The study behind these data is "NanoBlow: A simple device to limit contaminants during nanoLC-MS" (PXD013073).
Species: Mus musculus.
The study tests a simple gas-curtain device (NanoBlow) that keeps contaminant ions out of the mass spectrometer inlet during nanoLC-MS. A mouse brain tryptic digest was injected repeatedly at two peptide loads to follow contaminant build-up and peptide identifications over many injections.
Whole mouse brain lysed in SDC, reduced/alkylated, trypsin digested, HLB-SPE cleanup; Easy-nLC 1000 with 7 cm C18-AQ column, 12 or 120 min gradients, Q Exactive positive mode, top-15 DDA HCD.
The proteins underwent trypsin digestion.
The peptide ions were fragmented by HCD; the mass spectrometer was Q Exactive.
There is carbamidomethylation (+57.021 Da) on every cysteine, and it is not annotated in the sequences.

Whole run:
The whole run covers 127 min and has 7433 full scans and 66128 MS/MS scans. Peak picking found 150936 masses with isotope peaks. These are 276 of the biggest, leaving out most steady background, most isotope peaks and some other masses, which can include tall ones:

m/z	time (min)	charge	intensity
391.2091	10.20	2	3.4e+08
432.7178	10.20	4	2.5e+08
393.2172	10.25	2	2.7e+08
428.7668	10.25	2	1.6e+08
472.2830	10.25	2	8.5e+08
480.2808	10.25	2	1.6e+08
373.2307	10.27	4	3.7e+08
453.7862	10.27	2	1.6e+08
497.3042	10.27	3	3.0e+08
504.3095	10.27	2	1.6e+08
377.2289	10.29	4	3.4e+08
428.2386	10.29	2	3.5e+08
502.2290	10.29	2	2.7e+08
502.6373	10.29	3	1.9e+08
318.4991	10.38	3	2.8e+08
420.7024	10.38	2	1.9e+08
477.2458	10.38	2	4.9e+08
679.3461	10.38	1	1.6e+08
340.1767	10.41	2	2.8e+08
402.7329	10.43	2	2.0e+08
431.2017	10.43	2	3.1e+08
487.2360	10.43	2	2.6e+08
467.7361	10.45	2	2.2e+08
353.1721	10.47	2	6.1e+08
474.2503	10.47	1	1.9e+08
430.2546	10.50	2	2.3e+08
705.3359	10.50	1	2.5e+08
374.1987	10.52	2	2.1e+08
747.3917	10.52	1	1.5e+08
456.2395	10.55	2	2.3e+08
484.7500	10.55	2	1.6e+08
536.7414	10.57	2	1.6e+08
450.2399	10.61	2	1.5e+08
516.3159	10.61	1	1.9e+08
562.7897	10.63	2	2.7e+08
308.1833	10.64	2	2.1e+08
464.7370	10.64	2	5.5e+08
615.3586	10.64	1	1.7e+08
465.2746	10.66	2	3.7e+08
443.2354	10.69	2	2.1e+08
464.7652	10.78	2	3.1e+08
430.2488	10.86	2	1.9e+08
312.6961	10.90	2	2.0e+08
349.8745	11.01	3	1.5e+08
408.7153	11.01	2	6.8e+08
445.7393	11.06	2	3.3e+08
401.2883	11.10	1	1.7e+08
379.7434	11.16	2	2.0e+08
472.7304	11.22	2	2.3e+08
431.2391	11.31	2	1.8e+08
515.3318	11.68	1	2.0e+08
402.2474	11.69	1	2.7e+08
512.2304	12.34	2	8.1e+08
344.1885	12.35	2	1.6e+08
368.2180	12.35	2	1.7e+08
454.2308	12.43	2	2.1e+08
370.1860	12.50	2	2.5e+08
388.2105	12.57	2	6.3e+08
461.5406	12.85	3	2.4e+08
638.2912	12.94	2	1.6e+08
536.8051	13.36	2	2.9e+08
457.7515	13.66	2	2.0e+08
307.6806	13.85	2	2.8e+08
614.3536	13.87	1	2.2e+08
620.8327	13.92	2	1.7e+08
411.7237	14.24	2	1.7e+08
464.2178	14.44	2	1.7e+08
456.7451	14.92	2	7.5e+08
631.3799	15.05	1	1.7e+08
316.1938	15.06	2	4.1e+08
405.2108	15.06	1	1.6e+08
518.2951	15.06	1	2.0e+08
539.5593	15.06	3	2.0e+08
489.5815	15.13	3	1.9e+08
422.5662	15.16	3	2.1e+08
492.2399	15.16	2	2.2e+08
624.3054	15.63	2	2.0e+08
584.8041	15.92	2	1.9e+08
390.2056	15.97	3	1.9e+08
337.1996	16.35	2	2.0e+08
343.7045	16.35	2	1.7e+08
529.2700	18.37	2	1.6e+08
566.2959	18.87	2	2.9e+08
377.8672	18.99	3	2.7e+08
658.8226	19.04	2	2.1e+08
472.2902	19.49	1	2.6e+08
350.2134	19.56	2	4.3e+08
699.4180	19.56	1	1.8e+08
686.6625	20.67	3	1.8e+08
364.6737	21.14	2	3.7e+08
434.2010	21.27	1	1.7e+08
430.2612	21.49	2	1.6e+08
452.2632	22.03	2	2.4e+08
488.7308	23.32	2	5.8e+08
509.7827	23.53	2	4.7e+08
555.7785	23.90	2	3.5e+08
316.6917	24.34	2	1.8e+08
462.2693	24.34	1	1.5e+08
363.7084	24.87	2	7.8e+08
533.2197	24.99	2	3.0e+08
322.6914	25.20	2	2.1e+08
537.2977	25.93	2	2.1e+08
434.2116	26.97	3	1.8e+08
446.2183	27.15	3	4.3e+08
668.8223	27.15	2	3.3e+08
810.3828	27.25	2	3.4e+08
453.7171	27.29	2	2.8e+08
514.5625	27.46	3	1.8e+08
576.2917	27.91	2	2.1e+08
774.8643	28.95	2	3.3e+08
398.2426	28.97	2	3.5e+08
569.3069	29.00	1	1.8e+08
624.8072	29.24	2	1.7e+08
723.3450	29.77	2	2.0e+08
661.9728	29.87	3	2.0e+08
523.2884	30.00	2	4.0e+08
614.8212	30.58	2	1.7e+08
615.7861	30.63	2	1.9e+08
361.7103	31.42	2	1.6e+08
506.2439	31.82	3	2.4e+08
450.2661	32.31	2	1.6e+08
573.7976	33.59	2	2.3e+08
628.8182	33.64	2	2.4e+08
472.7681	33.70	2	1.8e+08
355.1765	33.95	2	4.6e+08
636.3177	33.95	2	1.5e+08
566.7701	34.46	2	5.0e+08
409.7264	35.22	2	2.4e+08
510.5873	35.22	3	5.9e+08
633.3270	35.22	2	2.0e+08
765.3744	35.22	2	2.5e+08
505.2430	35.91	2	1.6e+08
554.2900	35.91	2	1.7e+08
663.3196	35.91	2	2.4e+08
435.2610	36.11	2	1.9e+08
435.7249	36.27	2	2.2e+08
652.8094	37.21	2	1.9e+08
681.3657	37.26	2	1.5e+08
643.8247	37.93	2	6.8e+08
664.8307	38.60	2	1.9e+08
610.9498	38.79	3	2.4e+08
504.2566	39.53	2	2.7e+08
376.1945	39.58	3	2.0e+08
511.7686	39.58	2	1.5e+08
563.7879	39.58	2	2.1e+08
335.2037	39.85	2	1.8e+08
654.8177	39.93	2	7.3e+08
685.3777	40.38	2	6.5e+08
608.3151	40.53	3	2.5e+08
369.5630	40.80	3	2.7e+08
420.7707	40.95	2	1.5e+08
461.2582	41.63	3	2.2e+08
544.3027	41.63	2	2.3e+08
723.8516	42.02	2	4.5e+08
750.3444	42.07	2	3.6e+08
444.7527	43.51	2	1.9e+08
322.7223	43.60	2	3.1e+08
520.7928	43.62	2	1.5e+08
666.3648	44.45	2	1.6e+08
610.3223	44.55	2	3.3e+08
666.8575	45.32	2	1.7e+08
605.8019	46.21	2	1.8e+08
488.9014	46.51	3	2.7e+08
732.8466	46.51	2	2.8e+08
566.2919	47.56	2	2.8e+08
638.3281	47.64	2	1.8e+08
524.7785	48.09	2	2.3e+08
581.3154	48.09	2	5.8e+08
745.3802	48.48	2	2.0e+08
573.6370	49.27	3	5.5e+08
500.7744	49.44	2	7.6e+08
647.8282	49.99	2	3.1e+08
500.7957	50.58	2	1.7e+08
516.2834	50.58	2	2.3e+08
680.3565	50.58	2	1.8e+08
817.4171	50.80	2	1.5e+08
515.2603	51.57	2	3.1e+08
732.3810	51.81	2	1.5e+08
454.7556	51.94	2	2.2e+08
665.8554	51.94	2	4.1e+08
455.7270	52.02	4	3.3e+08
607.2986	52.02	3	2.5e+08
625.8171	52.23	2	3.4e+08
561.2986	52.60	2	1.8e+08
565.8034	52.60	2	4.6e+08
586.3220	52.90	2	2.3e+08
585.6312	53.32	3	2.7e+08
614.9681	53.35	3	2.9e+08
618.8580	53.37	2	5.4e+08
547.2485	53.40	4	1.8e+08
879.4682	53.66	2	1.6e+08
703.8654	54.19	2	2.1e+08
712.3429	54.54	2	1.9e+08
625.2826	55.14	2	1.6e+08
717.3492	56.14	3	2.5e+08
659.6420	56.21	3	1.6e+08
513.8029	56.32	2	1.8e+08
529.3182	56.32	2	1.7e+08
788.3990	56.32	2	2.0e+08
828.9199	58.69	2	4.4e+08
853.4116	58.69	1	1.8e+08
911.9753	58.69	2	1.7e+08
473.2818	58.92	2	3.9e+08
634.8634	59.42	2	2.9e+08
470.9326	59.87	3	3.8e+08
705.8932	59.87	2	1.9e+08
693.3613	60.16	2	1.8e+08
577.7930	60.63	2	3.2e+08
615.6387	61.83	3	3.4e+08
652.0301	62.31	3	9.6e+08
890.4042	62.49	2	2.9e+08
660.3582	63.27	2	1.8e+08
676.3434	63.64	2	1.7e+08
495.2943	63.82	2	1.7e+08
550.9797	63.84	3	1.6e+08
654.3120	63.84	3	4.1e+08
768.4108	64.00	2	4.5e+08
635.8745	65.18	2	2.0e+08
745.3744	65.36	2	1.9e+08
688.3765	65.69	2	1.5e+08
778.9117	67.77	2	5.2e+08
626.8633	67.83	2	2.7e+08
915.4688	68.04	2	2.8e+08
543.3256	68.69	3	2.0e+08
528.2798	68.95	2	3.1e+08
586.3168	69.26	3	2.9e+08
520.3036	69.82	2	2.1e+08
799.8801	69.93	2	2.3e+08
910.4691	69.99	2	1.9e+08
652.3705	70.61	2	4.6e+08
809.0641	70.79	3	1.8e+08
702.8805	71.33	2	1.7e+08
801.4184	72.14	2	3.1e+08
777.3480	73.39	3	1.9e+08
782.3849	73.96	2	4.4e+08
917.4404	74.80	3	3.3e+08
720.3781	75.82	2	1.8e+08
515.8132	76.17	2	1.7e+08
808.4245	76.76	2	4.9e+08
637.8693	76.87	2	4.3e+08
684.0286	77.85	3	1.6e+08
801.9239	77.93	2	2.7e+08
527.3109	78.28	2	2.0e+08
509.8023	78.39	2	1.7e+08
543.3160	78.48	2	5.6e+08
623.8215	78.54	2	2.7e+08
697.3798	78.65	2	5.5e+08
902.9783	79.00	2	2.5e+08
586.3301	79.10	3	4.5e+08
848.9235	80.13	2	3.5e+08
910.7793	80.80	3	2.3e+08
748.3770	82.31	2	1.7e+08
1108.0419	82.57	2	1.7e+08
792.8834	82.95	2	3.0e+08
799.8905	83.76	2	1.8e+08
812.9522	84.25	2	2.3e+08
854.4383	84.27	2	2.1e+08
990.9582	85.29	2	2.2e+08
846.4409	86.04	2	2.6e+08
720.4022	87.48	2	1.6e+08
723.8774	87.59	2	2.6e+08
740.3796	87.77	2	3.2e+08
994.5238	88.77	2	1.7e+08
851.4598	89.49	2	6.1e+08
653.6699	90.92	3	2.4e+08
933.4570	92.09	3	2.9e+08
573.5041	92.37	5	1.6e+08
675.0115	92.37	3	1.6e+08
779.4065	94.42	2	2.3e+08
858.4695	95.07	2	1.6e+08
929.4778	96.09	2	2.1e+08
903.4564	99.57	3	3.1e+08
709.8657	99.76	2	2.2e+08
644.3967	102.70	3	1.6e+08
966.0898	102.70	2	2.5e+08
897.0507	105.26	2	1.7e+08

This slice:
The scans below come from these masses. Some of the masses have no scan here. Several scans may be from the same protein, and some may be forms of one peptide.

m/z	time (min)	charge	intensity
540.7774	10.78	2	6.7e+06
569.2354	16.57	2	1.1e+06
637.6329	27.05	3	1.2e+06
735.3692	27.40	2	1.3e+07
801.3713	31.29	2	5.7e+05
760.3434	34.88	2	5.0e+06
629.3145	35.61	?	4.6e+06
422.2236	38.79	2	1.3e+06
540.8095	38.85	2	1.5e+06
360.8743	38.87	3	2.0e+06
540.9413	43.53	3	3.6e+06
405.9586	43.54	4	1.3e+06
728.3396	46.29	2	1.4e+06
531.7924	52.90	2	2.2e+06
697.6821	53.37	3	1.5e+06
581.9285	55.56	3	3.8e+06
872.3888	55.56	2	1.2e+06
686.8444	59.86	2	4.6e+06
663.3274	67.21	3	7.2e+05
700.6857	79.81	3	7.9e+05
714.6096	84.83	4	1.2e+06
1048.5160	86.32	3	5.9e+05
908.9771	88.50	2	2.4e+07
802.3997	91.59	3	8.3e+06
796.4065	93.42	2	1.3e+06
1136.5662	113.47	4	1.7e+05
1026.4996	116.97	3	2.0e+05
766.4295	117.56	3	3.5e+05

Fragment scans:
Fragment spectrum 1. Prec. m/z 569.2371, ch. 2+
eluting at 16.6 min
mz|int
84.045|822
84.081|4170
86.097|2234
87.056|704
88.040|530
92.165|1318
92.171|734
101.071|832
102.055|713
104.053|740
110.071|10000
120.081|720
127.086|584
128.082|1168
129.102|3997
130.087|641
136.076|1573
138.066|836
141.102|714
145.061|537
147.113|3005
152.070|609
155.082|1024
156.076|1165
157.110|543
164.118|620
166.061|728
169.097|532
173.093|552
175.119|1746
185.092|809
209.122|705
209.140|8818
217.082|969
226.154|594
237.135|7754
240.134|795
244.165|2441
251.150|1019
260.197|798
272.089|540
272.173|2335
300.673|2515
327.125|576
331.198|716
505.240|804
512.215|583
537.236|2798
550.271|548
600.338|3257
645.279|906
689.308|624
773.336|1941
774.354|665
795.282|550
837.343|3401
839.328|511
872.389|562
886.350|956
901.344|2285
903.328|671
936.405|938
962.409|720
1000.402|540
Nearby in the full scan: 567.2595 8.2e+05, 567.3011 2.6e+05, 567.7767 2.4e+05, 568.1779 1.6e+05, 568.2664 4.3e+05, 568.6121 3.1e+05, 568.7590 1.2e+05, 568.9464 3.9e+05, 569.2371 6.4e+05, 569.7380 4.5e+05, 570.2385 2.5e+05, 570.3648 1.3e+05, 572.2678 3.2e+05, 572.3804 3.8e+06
Potential peptides:
- HVSSEEM(ox)M(ox)R (good)
Protein: Transcription elongation factor A protein-like 5 (Tceal5, Q8CCT4) (or a close relative)
Fragment matches: y1 175.119, y7 901.344, y8 1000.402, b2 237.135, y1-H2O 157.110, y7-CH4SO 837.343, y8-CH4SO 936.405, a2 209.140, precursor-CH4SO^2 537.236, imm E-H2O 84.045, imm E 102.055, imm M 104.053, imm H 110.071

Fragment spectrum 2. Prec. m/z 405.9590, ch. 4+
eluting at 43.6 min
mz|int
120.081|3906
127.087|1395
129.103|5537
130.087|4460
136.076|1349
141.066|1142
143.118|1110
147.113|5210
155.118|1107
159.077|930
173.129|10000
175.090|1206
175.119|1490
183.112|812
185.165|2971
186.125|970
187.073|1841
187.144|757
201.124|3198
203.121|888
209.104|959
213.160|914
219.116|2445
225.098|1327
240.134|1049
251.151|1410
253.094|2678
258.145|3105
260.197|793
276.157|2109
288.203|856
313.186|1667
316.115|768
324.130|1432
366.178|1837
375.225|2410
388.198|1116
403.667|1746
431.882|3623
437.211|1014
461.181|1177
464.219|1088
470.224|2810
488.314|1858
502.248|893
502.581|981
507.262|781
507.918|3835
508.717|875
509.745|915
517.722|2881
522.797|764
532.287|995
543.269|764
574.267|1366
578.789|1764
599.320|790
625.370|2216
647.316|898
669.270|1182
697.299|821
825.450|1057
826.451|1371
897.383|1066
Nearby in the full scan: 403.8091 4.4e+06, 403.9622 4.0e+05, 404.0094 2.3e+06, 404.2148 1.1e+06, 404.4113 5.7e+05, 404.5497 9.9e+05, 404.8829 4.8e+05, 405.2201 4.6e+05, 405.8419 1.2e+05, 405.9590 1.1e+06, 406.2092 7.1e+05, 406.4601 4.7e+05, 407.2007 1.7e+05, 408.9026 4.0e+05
Potential peptides:
- VLDHAMEAEHLVEK (firm)
Protein: Spectrin beta chain (Sptbn2, Q68FG2)
Fragment matches: y1 147.113, y2 276.157, y3 375.225, y4 488.314, y5 625.370, y5^2 313.186, y7 825.450, y9^2 543.269, y10^2 578.789, y11^2 647.316, y11^3 431.882, y12^3 470.224, y13^3 507.918, b2 213.160, y1-H2O 129.103, y1-NH3 130.087, y2-H2O 258.145, a2 185.165, int. DHA 324.130, int. LDH 366.178

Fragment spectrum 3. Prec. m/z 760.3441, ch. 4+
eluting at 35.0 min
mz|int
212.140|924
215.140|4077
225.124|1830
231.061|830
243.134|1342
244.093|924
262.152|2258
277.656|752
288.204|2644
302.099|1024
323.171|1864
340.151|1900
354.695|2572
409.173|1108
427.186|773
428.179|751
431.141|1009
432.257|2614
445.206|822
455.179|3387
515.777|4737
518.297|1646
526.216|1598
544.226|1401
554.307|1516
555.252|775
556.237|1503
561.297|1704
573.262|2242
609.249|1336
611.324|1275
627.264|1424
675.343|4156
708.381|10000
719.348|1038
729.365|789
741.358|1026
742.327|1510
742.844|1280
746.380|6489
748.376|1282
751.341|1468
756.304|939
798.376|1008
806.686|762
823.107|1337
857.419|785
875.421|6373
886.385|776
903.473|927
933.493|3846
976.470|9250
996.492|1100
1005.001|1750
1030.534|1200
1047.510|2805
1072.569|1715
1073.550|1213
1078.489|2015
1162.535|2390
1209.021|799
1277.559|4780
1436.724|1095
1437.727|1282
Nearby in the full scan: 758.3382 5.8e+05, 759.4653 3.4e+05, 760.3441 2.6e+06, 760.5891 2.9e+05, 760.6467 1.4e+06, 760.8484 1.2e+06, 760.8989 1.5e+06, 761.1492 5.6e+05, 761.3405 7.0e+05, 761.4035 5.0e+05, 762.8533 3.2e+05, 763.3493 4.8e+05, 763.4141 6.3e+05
Potential peptides:
- QDSPPPPYDTYPRPPSMSCASPYVEAK isolated at M+1 (speculative)
Protein: Connector enhancer of kinase suppressor of ras 2 (Cnksr2, Q80YA9), if the peptide is right
Fragment matches: y19^2 1078.489, b2 244.093, b4 428.179, b7 719.348

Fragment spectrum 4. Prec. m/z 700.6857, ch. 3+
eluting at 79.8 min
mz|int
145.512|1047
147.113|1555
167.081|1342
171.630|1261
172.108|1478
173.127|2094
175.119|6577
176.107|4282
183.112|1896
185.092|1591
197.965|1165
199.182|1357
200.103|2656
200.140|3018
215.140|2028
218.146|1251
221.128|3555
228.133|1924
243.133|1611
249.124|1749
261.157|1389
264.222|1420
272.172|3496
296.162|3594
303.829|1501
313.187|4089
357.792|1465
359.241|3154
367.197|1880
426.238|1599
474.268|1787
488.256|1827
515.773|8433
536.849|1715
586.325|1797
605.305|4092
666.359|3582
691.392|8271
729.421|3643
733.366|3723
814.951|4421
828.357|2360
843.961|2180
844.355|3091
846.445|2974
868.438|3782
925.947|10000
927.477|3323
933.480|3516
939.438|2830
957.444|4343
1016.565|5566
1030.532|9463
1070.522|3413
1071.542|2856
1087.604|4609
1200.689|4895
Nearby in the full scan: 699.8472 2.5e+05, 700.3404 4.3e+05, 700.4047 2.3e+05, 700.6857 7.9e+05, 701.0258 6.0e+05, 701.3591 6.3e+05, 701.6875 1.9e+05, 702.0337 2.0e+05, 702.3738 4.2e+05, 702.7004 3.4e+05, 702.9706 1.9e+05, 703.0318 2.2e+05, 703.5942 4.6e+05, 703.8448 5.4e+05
Potential peptides:
- SNSPAHYSLLPSLQMDALR (good)
Protein: Connector enhancer of kinase suppressor of ras 2 (Cnksr2, Q80YA9)
Fragment matches: y1 175.119, y3 359.241, y4 474.268, y5 605.305, y6 733.366, y7 846.445, y8 933.480, y9 1030.532, y9^2 515.773, b8 844.355, b9 957.444, b10 1070.522, b9-H2O 939.438

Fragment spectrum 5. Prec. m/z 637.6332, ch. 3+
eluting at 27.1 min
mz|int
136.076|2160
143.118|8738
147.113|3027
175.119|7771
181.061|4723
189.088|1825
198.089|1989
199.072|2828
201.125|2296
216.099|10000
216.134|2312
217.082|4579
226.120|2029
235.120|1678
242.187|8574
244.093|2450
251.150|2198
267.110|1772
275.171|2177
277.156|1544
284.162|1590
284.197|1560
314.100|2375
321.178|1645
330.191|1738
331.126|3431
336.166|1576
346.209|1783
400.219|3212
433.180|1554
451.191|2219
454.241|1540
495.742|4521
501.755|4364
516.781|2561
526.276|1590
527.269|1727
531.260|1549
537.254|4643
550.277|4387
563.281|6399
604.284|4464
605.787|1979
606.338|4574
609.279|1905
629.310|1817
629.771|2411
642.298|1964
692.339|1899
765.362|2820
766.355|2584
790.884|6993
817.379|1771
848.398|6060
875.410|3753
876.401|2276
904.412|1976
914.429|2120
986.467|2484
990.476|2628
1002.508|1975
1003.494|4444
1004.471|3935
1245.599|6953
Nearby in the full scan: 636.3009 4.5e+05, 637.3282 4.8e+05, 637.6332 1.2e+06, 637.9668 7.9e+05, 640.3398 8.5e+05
Potential peptides:
- SQDPTHPSAPQEVTDSSK (firm)
Protein: Serine/threonine-protein phosphatase 6 regulatory subunit 1 (Ppp6r1, Q7TSI3)
Fragment matches: y1 147.113, y3 321.178, y5 537.254, y7 765.362, y9 990.476, y9^2 495.742, y10^2 531.260, y12 1245.599, y15^2 790.884, y16^2 848.398, b2 216.099, b3 331.126, y2-H2O 216.134, y8-H2O 875.410, y8-NH3 876.401, b2-H2O 198.089, b2-NH3 199.072, b3-NH3 314.100, b12-NH3^2 629.771, int. PTH 336.166

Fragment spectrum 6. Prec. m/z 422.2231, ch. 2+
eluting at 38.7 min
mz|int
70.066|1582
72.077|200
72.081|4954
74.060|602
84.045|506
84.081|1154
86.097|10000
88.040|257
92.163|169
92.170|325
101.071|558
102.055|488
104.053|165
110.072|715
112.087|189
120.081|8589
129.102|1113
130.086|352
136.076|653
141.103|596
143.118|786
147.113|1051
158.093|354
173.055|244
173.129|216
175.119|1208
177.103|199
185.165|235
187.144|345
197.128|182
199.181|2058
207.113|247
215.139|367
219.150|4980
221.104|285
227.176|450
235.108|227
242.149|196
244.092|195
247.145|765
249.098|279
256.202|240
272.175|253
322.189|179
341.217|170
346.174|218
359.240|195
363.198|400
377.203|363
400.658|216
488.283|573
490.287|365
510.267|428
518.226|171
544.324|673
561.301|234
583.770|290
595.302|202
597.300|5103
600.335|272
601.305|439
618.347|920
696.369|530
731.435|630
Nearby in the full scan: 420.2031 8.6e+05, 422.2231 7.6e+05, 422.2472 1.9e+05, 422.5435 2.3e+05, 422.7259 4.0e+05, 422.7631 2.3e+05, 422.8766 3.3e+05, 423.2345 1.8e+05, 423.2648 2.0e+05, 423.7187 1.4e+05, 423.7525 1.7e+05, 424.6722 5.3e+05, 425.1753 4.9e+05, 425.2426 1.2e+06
Potential peptides:
- FVSFTSR (firm)
Protein: Ephexin-1 (Ngef, Q8CHT1)
Fragment matches: y1 175.119, y3 363.198, y4 510.267, y5 597.300, y6 696.369, b2 247.145, y1-NH3 158.093, y3-NH3 346.174, a2 219.150, int. SF-CO 207.113, int. SF 235.108, imm V 72.081, imm T 74.060, imm R-NH3 112.087, imm F 120.081

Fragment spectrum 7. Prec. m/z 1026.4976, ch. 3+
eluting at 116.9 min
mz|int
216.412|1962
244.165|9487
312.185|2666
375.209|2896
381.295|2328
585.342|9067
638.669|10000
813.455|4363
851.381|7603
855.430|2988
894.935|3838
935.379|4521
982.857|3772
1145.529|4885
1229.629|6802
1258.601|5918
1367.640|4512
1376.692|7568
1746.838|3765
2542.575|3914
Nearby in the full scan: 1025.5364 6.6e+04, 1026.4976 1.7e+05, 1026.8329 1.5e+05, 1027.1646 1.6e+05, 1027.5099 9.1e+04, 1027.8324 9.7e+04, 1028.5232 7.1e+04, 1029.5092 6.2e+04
Potential peptides:
- N(deam)GATGPHSPDPLLDEQAFGDLMDLPIMPK (fair)
Protein: Cdc42 effector protein 4 (Cdc42ep4, Q9JM96), if the peptide is right
Fragment matches: y2 244.165, y3 375.209, y5 585.342, y7 813.455, y11 1229.629, y12 1376.692, b10 935.379, b12 1145.529, b13 1258.601, b17^2 851.381

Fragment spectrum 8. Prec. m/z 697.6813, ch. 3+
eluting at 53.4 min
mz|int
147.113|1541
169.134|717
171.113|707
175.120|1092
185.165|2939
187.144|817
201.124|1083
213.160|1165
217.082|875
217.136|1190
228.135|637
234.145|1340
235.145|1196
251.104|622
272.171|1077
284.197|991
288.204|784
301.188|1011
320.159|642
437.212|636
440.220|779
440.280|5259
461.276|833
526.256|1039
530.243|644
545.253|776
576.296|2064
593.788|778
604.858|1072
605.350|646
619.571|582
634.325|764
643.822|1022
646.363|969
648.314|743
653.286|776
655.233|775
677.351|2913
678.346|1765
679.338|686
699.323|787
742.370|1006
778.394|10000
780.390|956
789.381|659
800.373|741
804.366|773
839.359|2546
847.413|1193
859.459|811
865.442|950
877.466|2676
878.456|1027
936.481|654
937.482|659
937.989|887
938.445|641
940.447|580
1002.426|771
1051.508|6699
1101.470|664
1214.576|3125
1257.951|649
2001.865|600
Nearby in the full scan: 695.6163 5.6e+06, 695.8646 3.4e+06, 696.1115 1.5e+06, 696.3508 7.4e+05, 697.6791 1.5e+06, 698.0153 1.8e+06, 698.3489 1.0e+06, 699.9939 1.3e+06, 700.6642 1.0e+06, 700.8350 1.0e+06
Potential peptides:
- LVAIHDSEADYVTTDNLSK (firm)
Protein: Reticulon-4 (Rtn4, Q99P72)
Fragment matches: y1 147.113, y2 234.145, y4 461.276, y5 576.296, y6 677.351, y7 778.394, y8 877.466, b2 213.160, b3 284.197, b8 865.442, b9 936.481, b10 1051.508, b10^2 526.256, b11 1214.576, y8-H2O 859.459, y15-NH3^2 839.359, b12-H2O^2 648.314, a2 185.165, int. VA 171.113, int. VT 201.124, int. SE 217.082, int. NL 228.135, int. AIHD 437.212, b9 13C 937.482

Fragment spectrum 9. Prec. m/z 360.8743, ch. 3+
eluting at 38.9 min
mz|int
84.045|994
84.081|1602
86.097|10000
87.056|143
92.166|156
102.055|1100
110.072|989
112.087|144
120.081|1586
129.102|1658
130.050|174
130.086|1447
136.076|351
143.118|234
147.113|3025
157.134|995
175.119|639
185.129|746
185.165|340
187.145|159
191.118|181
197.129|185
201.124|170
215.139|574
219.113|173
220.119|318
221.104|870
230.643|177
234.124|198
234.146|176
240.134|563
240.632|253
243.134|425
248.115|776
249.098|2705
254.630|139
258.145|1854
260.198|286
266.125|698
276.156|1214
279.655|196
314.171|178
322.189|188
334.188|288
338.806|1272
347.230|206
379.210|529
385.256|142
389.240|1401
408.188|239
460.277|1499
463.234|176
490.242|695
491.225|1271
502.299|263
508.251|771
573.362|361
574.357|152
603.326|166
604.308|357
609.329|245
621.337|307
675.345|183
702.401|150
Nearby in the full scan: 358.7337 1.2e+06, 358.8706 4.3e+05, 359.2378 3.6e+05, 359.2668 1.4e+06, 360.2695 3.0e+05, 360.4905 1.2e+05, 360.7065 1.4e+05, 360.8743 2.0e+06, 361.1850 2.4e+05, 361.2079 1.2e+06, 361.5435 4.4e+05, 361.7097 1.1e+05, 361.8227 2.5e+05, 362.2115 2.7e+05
Potential peptides:
- QHIELALEK (firm)
Protein: MICOS complex subunit Mic60 (Immt, Q8CAQ8)
Fragment matches: y1 147.113, y2 276.156, y3 389.240, y4 460.277, y4^2 230.643, y5 573.362, y6 702.401, b2 266.125, b3 379.210, b4 508.251, b4^2 254.630, b5 621.337, y1-H2O 129.102, y1-NH3 130.086, y2-H2O 258.145, b2-H2O 248.115, b2-NH3 249.098, b4-H2O 490.242, b4-NH3 491.225, b5-H2O 603.326, b5-NH3 604.308, b6-NH3 675.345, int. LA-CO 157.134, int. LA 185.129, int. IE-CO 215.139, int. IE 243.134, int. ELA 314.171, imm E-H2O 84.045, imm K-NH3 84.081, imm L/I 86.097, imm E 102.055, imm H 110.072

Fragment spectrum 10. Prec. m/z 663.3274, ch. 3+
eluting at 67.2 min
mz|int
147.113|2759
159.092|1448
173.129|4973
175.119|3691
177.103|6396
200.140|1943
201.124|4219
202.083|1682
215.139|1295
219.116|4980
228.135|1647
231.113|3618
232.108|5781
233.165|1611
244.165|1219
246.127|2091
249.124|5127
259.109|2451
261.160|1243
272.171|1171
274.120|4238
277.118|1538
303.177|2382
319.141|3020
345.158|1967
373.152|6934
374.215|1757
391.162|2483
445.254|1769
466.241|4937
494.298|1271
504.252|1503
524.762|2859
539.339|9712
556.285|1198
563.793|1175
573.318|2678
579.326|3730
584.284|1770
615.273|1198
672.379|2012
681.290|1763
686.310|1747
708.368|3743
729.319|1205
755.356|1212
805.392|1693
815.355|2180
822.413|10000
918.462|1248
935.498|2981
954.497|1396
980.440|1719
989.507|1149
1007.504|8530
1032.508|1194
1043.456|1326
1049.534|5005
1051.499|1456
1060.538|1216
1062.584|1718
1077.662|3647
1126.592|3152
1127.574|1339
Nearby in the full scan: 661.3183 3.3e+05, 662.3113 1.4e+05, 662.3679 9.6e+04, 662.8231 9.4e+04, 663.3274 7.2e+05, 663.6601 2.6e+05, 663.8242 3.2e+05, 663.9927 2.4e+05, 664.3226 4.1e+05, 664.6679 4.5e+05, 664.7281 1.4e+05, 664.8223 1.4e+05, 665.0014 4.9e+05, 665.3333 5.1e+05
Potential peptides:
- HQAFMAELAANKDWLDK (good)
Protein: Spectrin beta chain (Sptbn2, Q68FG2)
Fragment matches: y1 147.113, y7 918.462, y8 989.507, y9 1060.538, b5 615.273, b6 686.310, b7 815.355, imm W 159.092

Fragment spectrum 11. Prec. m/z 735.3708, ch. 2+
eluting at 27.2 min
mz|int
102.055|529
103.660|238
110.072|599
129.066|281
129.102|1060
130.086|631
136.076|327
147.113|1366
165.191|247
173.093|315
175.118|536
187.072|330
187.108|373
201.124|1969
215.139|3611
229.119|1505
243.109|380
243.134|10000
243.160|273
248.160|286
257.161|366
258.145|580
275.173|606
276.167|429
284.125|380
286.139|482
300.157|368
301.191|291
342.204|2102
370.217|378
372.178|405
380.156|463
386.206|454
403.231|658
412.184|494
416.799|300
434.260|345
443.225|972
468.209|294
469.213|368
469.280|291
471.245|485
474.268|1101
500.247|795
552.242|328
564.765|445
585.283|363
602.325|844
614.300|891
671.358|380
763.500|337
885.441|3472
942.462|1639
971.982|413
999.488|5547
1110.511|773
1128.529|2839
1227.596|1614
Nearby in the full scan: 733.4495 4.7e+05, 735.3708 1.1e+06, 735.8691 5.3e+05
Potential peptides:
- LEVEGGPGEQAQQK (firm)
Protein: Transcription elongation factor A protein-like 5 (Tceal5, Q8CCT4)
Fragment matches: y1 147.113, y2 275.173, y3 403.231, y4 474.268, y5 602.325, y8 885.441, y8^2 443.225, y9 942.462, y10 999.488, y10^2 500.247, y11 1128.529, y11^2 564.765, y12 1227.596, y12^2 614.300, b2 243.134, b3 342.204, b4 471.245, b6 585.283, y1-H2O 129.102, y1-NH3 130.086, y2-H2O 257.161, y2-NH3 258.145, y3-NH3 386.206, y11-H2O 1110.511, a2 215.139, int. EG 187.072, int. EV-CO 201.124, int. EV 229.119, int. PGE 284.125, int. VEG 286.139, int. PGEQ 412.184, imm E 102.055

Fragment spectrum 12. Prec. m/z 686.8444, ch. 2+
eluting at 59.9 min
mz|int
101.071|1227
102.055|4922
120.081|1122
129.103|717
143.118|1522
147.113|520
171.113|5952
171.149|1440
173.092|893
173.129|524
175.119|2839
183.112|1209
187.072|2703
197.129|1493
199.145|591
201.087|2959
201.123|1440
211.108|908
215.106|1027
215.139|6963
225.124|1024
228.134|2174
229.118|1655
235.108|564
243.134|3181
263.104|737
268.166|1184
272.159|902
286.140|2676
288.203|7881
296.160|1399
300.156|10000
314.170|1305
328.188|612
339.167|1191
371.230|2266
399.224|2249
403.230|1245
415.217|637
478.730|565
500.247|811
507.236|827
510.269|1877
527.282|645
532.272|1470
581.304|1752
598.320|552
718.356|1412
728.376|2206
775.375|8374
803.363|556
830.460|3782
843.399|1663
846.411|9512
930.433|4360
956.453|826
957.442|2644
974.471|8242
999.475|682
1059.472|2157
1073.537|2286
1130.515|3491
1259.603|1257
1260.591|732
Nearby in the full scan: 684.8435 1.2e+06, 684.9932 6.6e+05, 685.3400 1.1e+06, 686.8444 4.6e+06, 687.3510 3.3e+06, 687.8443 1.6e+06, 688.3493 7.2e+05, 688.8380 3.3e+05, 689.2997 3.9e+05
Potential peptides:
- LGEVQAGWEDLR (firm)
Protein: Spectrin beta chain (Sptbn2, Q68FG2)
Fragment matches: y1 175.119, y2 288.203, y3 403.230, y4 532.272, y5 718.356, y6 775.375, y7 846.411, y8 974.471, y9 1073.537, y11 1259.603, b2 171.113, b3 300.156, b4 399.224, b5 527.282, b6 598.320, y8-H2O 956.453, y8-NH3 957.442, y8-H2O^2 478.730, a2 143.118, a3 272.159, a4 371.230, int. GE 187.072, int. EV-CO 201.123, int. EV-H2O 211.108, int. VQ 228.134, int. EV 229.118, int. GEV 286.140, imm Q 101.071, imm E 102.055

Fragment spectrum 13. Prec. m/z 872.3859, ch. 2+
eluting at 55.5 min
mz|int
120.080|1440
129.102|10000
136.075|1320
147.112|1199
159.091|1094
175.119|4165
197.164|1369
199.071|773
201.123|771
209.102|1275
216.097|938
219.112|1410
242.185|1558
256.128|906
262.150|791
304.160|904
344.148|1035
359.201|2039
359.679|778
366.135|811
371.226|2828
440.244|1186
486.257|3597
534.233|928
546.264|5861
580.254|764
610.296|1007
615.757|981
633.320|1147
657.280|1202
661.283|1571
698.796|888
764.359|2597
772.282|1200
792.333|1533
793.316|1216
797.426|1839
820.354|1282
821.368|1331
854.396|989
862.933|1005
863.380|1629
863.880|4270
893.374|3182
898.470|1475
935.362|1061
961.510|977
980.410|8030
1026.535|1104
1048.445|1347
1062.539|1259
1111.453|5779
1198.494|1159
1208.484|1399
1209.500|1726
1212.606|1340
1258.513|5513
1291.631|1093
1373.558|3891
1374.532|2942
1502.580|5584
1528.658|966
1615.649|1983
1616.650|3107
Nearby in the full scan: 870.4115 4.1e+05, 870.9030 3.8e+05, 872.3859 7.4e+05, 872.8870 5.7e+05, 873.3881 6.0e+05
Potential peptides:
- KLEDFMSTMDANGER (firm)
Protein: Spectrin beta chain (Sptbn2, Q68FG2)
Fragment matches: y1 175.119, y2 304.160, y5 546.264, y6 661.283, y7 792.333, y8 893.374, y9 980.410, y10 1111.453, y11 1258.513, y12 1373.558, y13 1502.580, y14 1615.649, b2 242.185, b3 371.226, b4 486.257, b5 633.320, b6 764.359, b10 1198.494, precursor-H2O^2 863.380, precursor-NH3^2 863.880, imm F 120.080, y14 13C 1616.650

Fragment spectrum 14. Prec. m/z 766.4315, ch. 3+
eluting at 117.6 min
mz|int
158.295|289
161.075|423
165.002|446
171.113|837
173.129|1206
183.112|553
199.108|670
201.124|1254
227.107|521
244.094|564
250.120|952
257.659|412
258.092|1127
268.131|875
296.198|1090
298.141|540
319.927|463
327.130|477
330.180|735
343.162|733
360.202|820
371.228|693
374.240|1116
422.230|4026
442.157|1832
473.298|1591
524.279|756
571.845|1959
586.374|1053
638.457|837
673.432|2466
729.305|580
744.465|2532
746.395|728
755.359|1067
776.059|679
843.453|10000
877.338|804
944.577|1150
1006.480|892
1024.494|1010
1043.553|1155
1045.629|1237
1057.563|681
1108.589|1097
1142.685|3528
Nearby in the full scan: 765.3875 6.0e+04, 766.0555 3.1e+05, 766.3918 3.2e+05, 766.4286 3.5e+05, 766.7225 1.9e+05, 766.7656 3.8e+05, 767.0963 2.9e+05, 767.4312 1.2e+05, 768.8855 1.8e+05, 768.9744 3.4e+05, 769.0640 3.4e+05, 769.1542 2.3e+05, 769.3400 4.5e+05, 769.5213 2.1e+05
Potential peptides:
- LSIPDNDLSSLPTSIASLVNLK (good)
Protein: Leucine-rich repeat-containing protein 7 (Lrrc7, Q80TE7)
Fragment matches: y3 374.240, y6 673.432, y7 744.465, y9 944.577, y10 1045.629, y11 1142.685, y11^2 571.845, b2 201.124, b7 755.359, b2-H2O 183.112, b3-H2O 296.198, b10-H2O 1024.494, a2 173.129, int. PDN 327.130, int. NDL 343.162, int. ASLV 371.228, int. PDND 442.157

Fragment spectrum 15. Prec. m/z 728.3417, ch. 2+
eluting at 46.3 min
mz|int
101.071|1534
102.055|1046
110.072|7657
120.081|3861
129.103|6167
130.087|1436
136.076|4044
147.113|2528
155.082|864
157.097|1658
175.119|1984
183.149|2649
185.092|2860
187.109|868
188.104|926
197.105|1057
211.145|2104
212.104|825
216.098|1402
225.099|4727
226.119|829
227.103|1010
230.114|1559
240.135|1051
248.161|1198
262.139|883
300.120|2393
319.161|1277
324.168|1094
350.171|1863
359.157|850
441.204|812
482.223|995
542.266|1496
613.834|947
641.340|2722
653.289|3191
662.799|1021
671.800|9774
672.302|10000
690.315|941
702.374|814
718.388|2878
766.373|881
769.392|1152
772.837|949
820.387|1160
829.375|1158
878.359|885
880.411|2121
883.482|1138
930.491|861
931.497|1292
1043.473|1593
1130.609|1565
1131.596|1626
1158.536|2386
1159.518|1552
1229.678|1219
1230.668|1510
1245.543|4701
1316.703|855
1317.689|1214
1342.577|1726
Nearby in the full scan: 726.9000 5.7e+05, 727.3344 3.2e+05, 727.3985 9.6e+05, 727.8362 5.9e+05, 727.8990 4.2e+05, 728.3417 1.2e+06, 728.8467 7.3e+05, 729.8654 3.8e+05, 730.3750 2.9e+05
Potential peptides:
- IPSDYNLGNYGDK (firm)
Protein: Leucine-rich repeat-containing protein 7 (Lrrc7, Q80TE7)
Fragment matches: y1 147.113, y2 262.139, y3 319.161, y4 482.223, y6 653.289, y7 766.373, y8 880.411, y9 1043.473, y11 1245.543, y12 1342.577, y12^2 671.800, b2 211.145, b6 690.315, y1-H2O 129.103, y1-NH3 130.087, y12-H2O^2 662.799, b6-H2O 672.302, a2 183.149, int. PSD 300.120, imm Y 136.076

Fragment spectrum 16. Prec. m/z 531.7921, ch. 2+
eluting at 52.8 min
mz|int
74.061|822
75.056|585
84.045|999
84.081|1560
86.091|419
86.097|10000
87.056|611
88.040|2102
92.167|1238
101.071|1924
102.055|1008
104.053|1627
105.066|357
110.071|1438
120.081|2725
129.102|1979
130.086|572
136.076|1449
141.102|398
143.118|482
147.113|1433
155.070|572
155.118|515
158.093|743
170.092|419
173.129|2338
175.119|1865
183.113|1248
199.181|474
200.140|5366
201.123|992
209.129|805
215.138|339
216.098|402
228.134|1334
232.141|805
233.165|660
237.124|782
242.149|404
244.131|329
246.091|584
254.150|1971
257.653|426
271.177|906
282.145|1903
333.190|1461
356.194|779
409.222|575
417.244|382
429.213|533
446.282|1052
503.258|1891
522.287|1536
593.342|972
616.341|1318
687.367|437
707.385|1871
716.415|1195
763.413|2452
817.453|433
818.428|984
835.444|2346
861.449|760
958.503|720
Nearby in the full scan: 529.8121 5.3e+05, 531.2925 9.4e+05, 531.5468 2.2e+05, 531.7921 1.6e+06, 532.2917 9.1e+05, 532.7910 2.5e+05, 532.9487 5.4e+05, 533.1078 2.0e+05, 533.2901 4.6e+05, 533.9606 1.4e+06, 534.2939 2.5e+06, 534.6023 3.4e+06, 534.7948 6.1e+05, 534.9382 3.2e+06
Potential peptides:
- NLQNFITGR (firm)
Protein: Connector enhancer of kinase suppressor of ras 2 (Cnksr2, Q80YA9)
Fragment matches: y1 175.119, y2 232.141, y3 333.190, y5 593.342, y6 707.385, y7 835.444, b2 228.134, b3 356.194, y1-NH3 158.093, y7-H2O^2 409.222, a1 87.056, a2 200.140, imm T 74.061, imm Q-NH3 84.045, imm L/I 86.097, imm Q 101.071, imm F 120.081

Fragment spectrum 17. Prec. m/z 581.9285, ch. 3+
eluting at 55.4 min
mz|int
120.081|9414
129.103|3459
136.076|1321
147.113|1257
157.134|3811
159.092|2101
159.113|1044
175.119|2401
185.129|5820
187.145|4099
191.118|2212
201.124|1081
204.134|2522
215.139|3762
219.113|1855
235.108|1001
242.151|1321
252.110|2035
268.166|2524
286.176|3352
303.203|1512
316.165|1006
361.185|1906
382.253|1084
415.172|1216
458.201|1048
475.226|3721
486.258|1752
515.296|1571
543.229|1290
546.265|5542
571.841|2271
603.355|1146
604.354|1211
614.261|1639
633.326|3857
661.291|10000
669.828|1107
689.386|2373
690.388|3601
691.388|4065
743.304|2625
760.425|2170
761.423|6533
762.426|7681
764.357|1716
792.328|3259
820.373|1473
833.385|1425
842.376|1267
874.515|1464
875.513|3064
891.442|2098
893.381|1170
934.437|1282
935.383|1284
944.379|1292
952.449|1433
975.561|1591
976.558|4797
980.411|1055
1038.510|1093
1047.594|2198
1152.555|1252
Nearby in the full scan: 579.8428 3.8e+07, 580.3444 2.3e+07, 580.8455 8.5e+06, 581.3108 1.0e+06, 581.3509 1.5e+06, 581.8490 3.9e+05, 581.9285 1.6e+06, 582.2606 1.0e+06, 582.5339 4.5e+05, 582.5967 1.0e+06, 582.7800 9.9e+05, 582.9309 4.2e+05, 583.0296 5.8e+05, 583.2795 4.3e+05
The same neutral mass as scan 13, at another charge and at about the same time. Recurring here: scan 13's b4, b5, y1, y5, y6, y7, y8 and y9.
Potential peptides:
- KLEDFMSTMDANGER (firm)
Protein: Spectrin beta chain (Sptbn2, Q68FG2)
Fragment matches: y1 175.119, y3 361.185, y4 475.226, y5 546.265, y6 661.291, y7 792.328, y8 893.381, y9 980.411, b4 486.258, b5 633.326, b8 952.449, y4-NH3 458.201, b7-H2O 833.385, b8-H2O 934.437, imm F 120.081

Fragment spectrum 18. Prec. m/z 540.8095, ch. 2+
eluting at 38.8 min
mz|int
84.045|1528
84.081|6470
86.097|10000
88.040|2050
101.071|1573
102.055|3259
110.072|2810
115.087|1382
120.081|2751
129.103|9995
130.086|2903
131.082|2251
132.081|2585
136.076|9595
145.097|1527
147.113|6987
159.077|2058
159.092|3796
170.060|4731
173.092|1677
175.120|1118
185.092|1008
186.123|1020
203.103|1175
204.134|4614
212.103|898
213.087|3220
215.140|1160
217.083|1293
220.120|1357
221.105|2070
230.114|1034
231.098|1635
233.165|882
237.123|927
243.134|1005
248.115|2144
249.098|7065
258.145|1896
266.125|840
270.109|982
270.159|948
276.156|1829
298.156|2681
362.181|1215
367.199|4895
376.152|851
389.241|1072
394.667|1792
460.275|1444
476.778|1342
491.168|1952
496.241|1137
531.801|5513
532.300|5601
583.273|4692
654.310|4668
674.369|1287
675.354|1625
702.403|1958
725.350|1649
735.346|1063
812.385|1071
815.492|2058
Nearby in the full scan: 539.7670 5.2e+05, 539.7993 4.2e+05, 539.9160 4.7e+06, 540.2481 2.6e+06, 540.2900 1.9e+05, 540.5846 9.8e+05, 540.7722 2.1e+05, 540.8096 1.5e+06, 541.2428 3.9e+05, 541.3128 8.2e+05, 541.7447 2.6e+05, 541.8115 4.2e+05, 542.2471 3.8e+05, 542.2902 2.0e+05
Same neutral mass as scan 9, in a different charge state and at about the same time. Recurring here: scan 9's b2, y1, y2, y3, y4 and y6.
Potential peptides:
- QHIELALEK (firm)
Protein: MICOS complex subunit Mic60 (Immt, Q8CAQ8)
Fragment matches: y1 147.113, y2 276.156, y3 389.241, y4 460.275, y6 702.403, y7 815.492, y8^2 476.778, b2 266.125, y1-H2O 129.103, y1-NH3 130.086, y2-H2O 258.145, b2-H2O 248.115, b2-NH3 249.098, b3-NH3 362.181, b6-H2O 674.369, b6-NH3 675.354, a1 101.071, precursor-H2O^2 531.801, precursor-NH3^2 532.300, imm E-H2O 84.045, imm K-NH3 84.081, imm L/I 86.097, imm E 102.055, imm H 110.072
Looks chimeric with: WKPDYDSAASEYGK (3+), giving y2 204.134, y3 367.199, y4 496.241, y5 583.273, y6 654.310, y7 725.350, y8 812.385

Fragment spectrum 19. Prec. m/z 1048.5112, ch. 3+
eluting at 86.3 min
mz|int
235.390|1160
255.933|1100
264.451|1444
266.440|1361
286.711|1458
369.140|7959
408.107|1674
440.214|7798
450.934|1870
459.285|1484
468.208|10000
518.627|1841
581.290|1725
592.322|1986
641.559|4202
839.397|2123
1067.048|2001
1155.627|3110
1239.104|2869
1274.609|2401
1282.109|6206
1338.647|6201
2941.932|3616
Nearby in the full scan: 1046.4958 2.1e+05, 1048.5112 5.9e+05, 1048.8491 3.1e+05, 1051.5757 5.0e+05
Potential peptides:
- Q(-nh3)AEGVLSSQEYVLSHTEM(ox)PGTLQAADAAIK (speculative)
Protein: Spectrin beta chain (Sptbn2, Q68FG2), if the peptide is right
Fragment matches: y12 1155.627, y24^2 1282.109, y25^2 1338.647, b4 369.140, b5 468.208, b6 581.290, b12 1274.609, a5 440.214

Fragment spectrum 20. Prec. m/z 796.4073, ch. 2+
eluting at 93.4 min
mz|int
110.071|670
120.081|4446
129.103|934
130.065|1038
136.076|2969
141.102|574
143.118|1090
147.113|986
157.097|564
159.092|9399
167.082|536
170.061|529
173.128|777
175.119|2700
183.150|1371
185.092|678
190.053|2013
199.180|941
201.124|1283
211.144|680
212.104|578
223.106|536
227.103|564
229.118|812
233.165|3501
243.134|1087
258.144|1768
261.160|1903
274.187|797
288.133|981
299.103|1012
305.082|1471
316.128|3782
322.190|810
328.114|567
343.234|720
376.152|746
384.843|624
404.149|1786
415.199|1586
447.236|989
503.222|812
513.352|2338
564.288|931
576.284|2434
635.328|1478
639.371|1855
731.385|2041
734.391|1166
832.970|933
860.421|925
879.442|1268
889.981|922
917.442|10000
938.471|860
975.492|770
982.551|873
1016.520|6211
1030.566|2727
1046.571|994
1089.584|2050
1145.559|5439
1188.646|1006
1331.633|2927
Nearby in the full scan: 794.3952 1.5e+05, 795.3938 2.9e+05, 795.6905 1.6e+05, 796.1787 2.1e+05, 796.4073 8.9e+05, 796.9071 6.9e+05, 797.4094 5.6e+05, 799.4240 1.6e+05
Potential peptides:
- FLWEVGEAEAWVR (firm)
Protein: Spectrin beta chain (Sptbn2, Q68FG2)
Fragment matches: y1 175.119, y2 274.187, y6 731.385, y7 860.421, y8 917.442, y9 1016.520, y10 1145.559, y11 1331.633, b2 261.160, b3 447.236, b4 576.284, y10-H2O^2 564.288, a2 233.165, int. VG-CO 129.103, int. VG 157.097, int. EV-CO 201.124, int. EV 229.118, int. WE-CO 288.133, int. WE 316.128, int. WEV 415.199, imm F 120.081, imm W 159.092

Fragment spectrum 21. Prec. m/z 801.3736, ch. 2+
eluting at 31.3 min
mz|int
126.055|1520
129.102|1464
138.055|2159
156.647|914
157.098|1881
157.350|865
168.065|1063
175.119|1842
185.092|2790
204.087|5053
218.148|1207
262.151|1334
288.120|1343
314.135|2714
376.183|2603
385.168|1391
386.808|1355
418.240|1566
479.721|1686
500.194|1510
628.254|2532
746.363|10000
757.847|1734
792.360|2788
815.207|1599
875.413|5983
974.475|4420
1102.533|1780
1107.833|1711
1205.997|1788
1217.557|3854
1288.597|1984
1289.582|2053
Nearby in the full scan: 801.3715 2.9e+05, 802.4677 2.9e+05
Potential peptides:
- SPEADQVEPACGVSR (firm)
Protein: Protein FAM110B (Fam110b, Q8C739)
Fragment matches: y1 175.119, y2 262.151, y4 418.240, y7 746.363, y8 875.413, y9 974.475, y10 1102.533, y11 1217.557, y12 1288.597, y14^2 757.847, b2 185.092, b3 314.135, b4 385.168, b5 500.194, b6 628.254, a2 157.098, precursor-H2O^2 792.360

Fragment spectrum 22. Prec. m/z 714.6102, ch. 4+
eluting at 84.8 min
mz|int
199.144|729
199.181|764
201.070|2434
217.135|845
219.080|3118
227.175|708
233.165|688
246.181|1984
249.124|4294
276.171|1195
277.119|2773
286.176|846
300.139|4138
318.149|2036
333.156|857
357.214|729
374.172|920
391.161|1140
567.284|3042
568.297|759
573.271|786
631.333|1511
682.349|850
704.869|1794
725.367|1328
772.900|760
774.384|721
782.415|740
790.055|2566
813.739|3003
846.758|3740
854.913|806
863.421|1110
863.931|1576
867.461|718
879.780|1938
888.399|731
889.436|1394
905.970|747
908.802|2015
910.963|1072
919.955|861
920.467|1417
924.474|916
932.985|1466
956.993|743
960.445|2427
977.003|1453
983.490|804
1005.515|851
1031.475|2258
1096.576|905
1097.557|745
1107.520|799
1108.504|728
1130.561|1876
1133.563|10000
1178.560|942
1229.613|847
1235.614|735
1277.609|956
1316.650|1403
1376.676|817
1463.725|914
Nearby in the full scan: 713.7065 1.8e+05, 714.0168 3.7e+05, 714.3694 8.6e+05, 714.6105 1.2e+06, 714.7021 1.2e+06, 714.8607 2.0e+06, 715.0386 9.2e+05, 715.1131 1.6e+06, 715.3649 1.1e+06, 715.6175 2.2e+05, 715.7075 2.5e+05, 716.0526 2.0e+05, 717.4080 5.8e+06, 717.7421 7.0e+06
Potential peptides:
- MSVVAPVREEYADFKPFEQAWEVK (good)
Protein: Reticulon-4 (Rtn4, Q99P72)
Fragment matches: y2 246.181, y7 889.436, y9 1133.563, y9^2 567.284, y10^2 631.333, y11^2 704.869, y19^3 790.055, y20^3 813.739, y21^3 846.758, y22^3 879.780, y23^3 908.802, b2 219.080, b3 318.149, y3-H2O 357.214, b2-H2O 201.070, b3-H2O 300.139, int. VV 199.144, int. FE-CO 249.124, int. FK 276.171, int. FE 277.119, int. SVV 286.176, int. PFE 374.172, int. PFEQA 573.271, int. PVREEY 774.384

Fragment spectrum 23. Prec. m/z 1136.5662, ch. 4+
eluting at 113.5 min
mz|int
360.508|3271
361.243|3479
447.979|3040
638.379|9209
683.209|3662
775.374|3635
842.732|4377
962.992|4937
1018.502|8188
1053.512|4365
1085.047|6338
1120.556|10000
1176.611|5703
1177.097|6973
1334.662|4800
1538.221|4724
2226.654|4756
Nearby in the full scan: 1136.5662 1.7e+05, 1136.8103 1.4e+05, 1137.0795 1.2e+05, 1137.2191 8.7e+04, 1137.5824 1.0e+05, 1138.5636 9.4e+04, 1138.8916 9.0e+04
Potential peptides:
- VIDFHYPNELLQEYNWELADQ(deam)PQNLEEILTHCQTTLK (tentative)
- VIDFHYPNELLQEYNWELADQPQN(deam)LEEILTHCQTTLK (speculative)
These differ only in where the modification sits.
Protein: Glutamate decarboxylase 2 (Gad2, P48320), if the peptide is right
Fragment matches (first sequence): y3 361.243, y16^2 962.992, y18^2 1085.047, y19^2 1120.556, y20^2 1177.097, y22^2 1334.662, b6 775.374, y17-H2O^2 1018.502

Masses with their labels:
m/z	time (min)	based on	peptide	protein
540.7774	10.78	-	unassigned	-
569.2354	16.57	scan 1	HVSSEEM(ox)M(ox)R	Tceal5 (or a close relative)
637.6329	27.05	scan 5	SQDPTHPSAPQEVTDSSK	Ppp6r1
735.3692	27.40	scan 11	LEVEGGPGEQAQQK	Tceal5
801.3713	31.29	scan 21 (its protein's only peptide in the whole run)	SPEADQVEPACGVSR	Fam110b (rests on one peptide)
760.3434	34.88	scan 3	QDSPPPPYDTYPRPPSMSCASPYVEAK isolated at M+1 (only a guess)	Cnksr2, if the peptide is right
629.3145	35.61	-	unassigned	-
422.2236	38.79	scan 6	FVSFTSR	Ngef
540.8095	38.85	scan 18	QHIELALEK	Immt
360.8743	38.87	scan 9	QHIELALEK	Immt
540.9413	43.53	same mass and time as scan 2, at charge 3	VLDHAMEAEHLVEK	Sptbn2
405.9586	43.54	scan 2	VLDHAMEAEHLVEK	Sptbn2
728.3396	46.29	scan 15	IPSDYNLGNYGDK	Lrrc7
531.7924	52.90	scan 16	NLQNFITGR	Cnksr2
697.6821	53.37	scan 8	LVAIHDSEADYVTTDNLSK	Rtn4
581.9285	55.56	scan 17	KLEDFMSTMDANGER	Sptbn2
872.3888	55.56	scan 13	KLEDFMSTMDANGER	Sptbn2
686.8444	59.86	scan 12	LGEVQAGWEDLR	Sptbn2
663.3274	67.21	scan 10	HQAFMAELAANKDWLDK	Sptbn2
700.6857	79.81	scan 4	SNSPAHYSLLPSLQMDALR	Cnksr2
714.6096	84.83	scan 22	MSVVAPVREEYADFKPFEQAWEVK	Rtn4
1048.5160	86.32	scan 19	Q(-nh3)AEGVLSSQEYVLSHTEM(ox)PGTLQAADAAIK (only a guess)	Sptbn2, if the peptide is right
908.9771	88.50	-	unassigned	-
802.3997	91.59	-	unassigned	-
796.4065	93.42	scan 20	FLWEVGEAEAWVR	Sptbn2
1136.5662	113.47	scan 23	VIDFHYPNELLQEYNWELADQ(deam)PQNLEEILTHCQTTLK (only a guess)	Gad2, if the peptide is right
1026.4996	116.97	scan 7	N(deam)GATGPHSPDPLLDEQAFGDLMDLPIMPK (uncertain)	Cdc42ep4, if the peptide is right
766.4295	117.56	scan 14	LSIPDNDLSSLPTSIASLVNLK	Lrrc7

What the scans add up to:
- Scans 1 and 11: 2 peptides of Transcription elongation factor A protein-like 5 (Tceal5, Q8CCT4). These scans cover residues 47-60 and 132-140 of its 200 residues. 1 of the peptides could also come from a close relative.
- Scans 2, 10, 12, 13, 17 and 20: 5 peptides of Spectrin beta chain (Sptbn2, Q68FG2). These scans cover residues 296-309, 646-658, 1040-1051, 1213-1227 and 1319-1335 of its 2388 residues. Scan 19 may belong here too.
- Scans 4 and 16: 2 peptides of Connector enhancer of kinase suppressor of ras 2 (Cnksr2, Q80YA9). These scans cover residues 98-106 and 503-521 of its 1032 residues. Scan 3 may belong here too.
- Scans 8 and 22: 2 peptides of Reticulon-4 (Rtn4, Q99P72). These scans cover residues 357-380 and 497-515 of its 1162 residues.
- Scans 14 and 15: 2 peptides of Leucine-rich repeat-containing protein 7 (Lrrc7, Q80TE7). These scans cover residues 74-95 and 1231-1243 of its 1490 residues.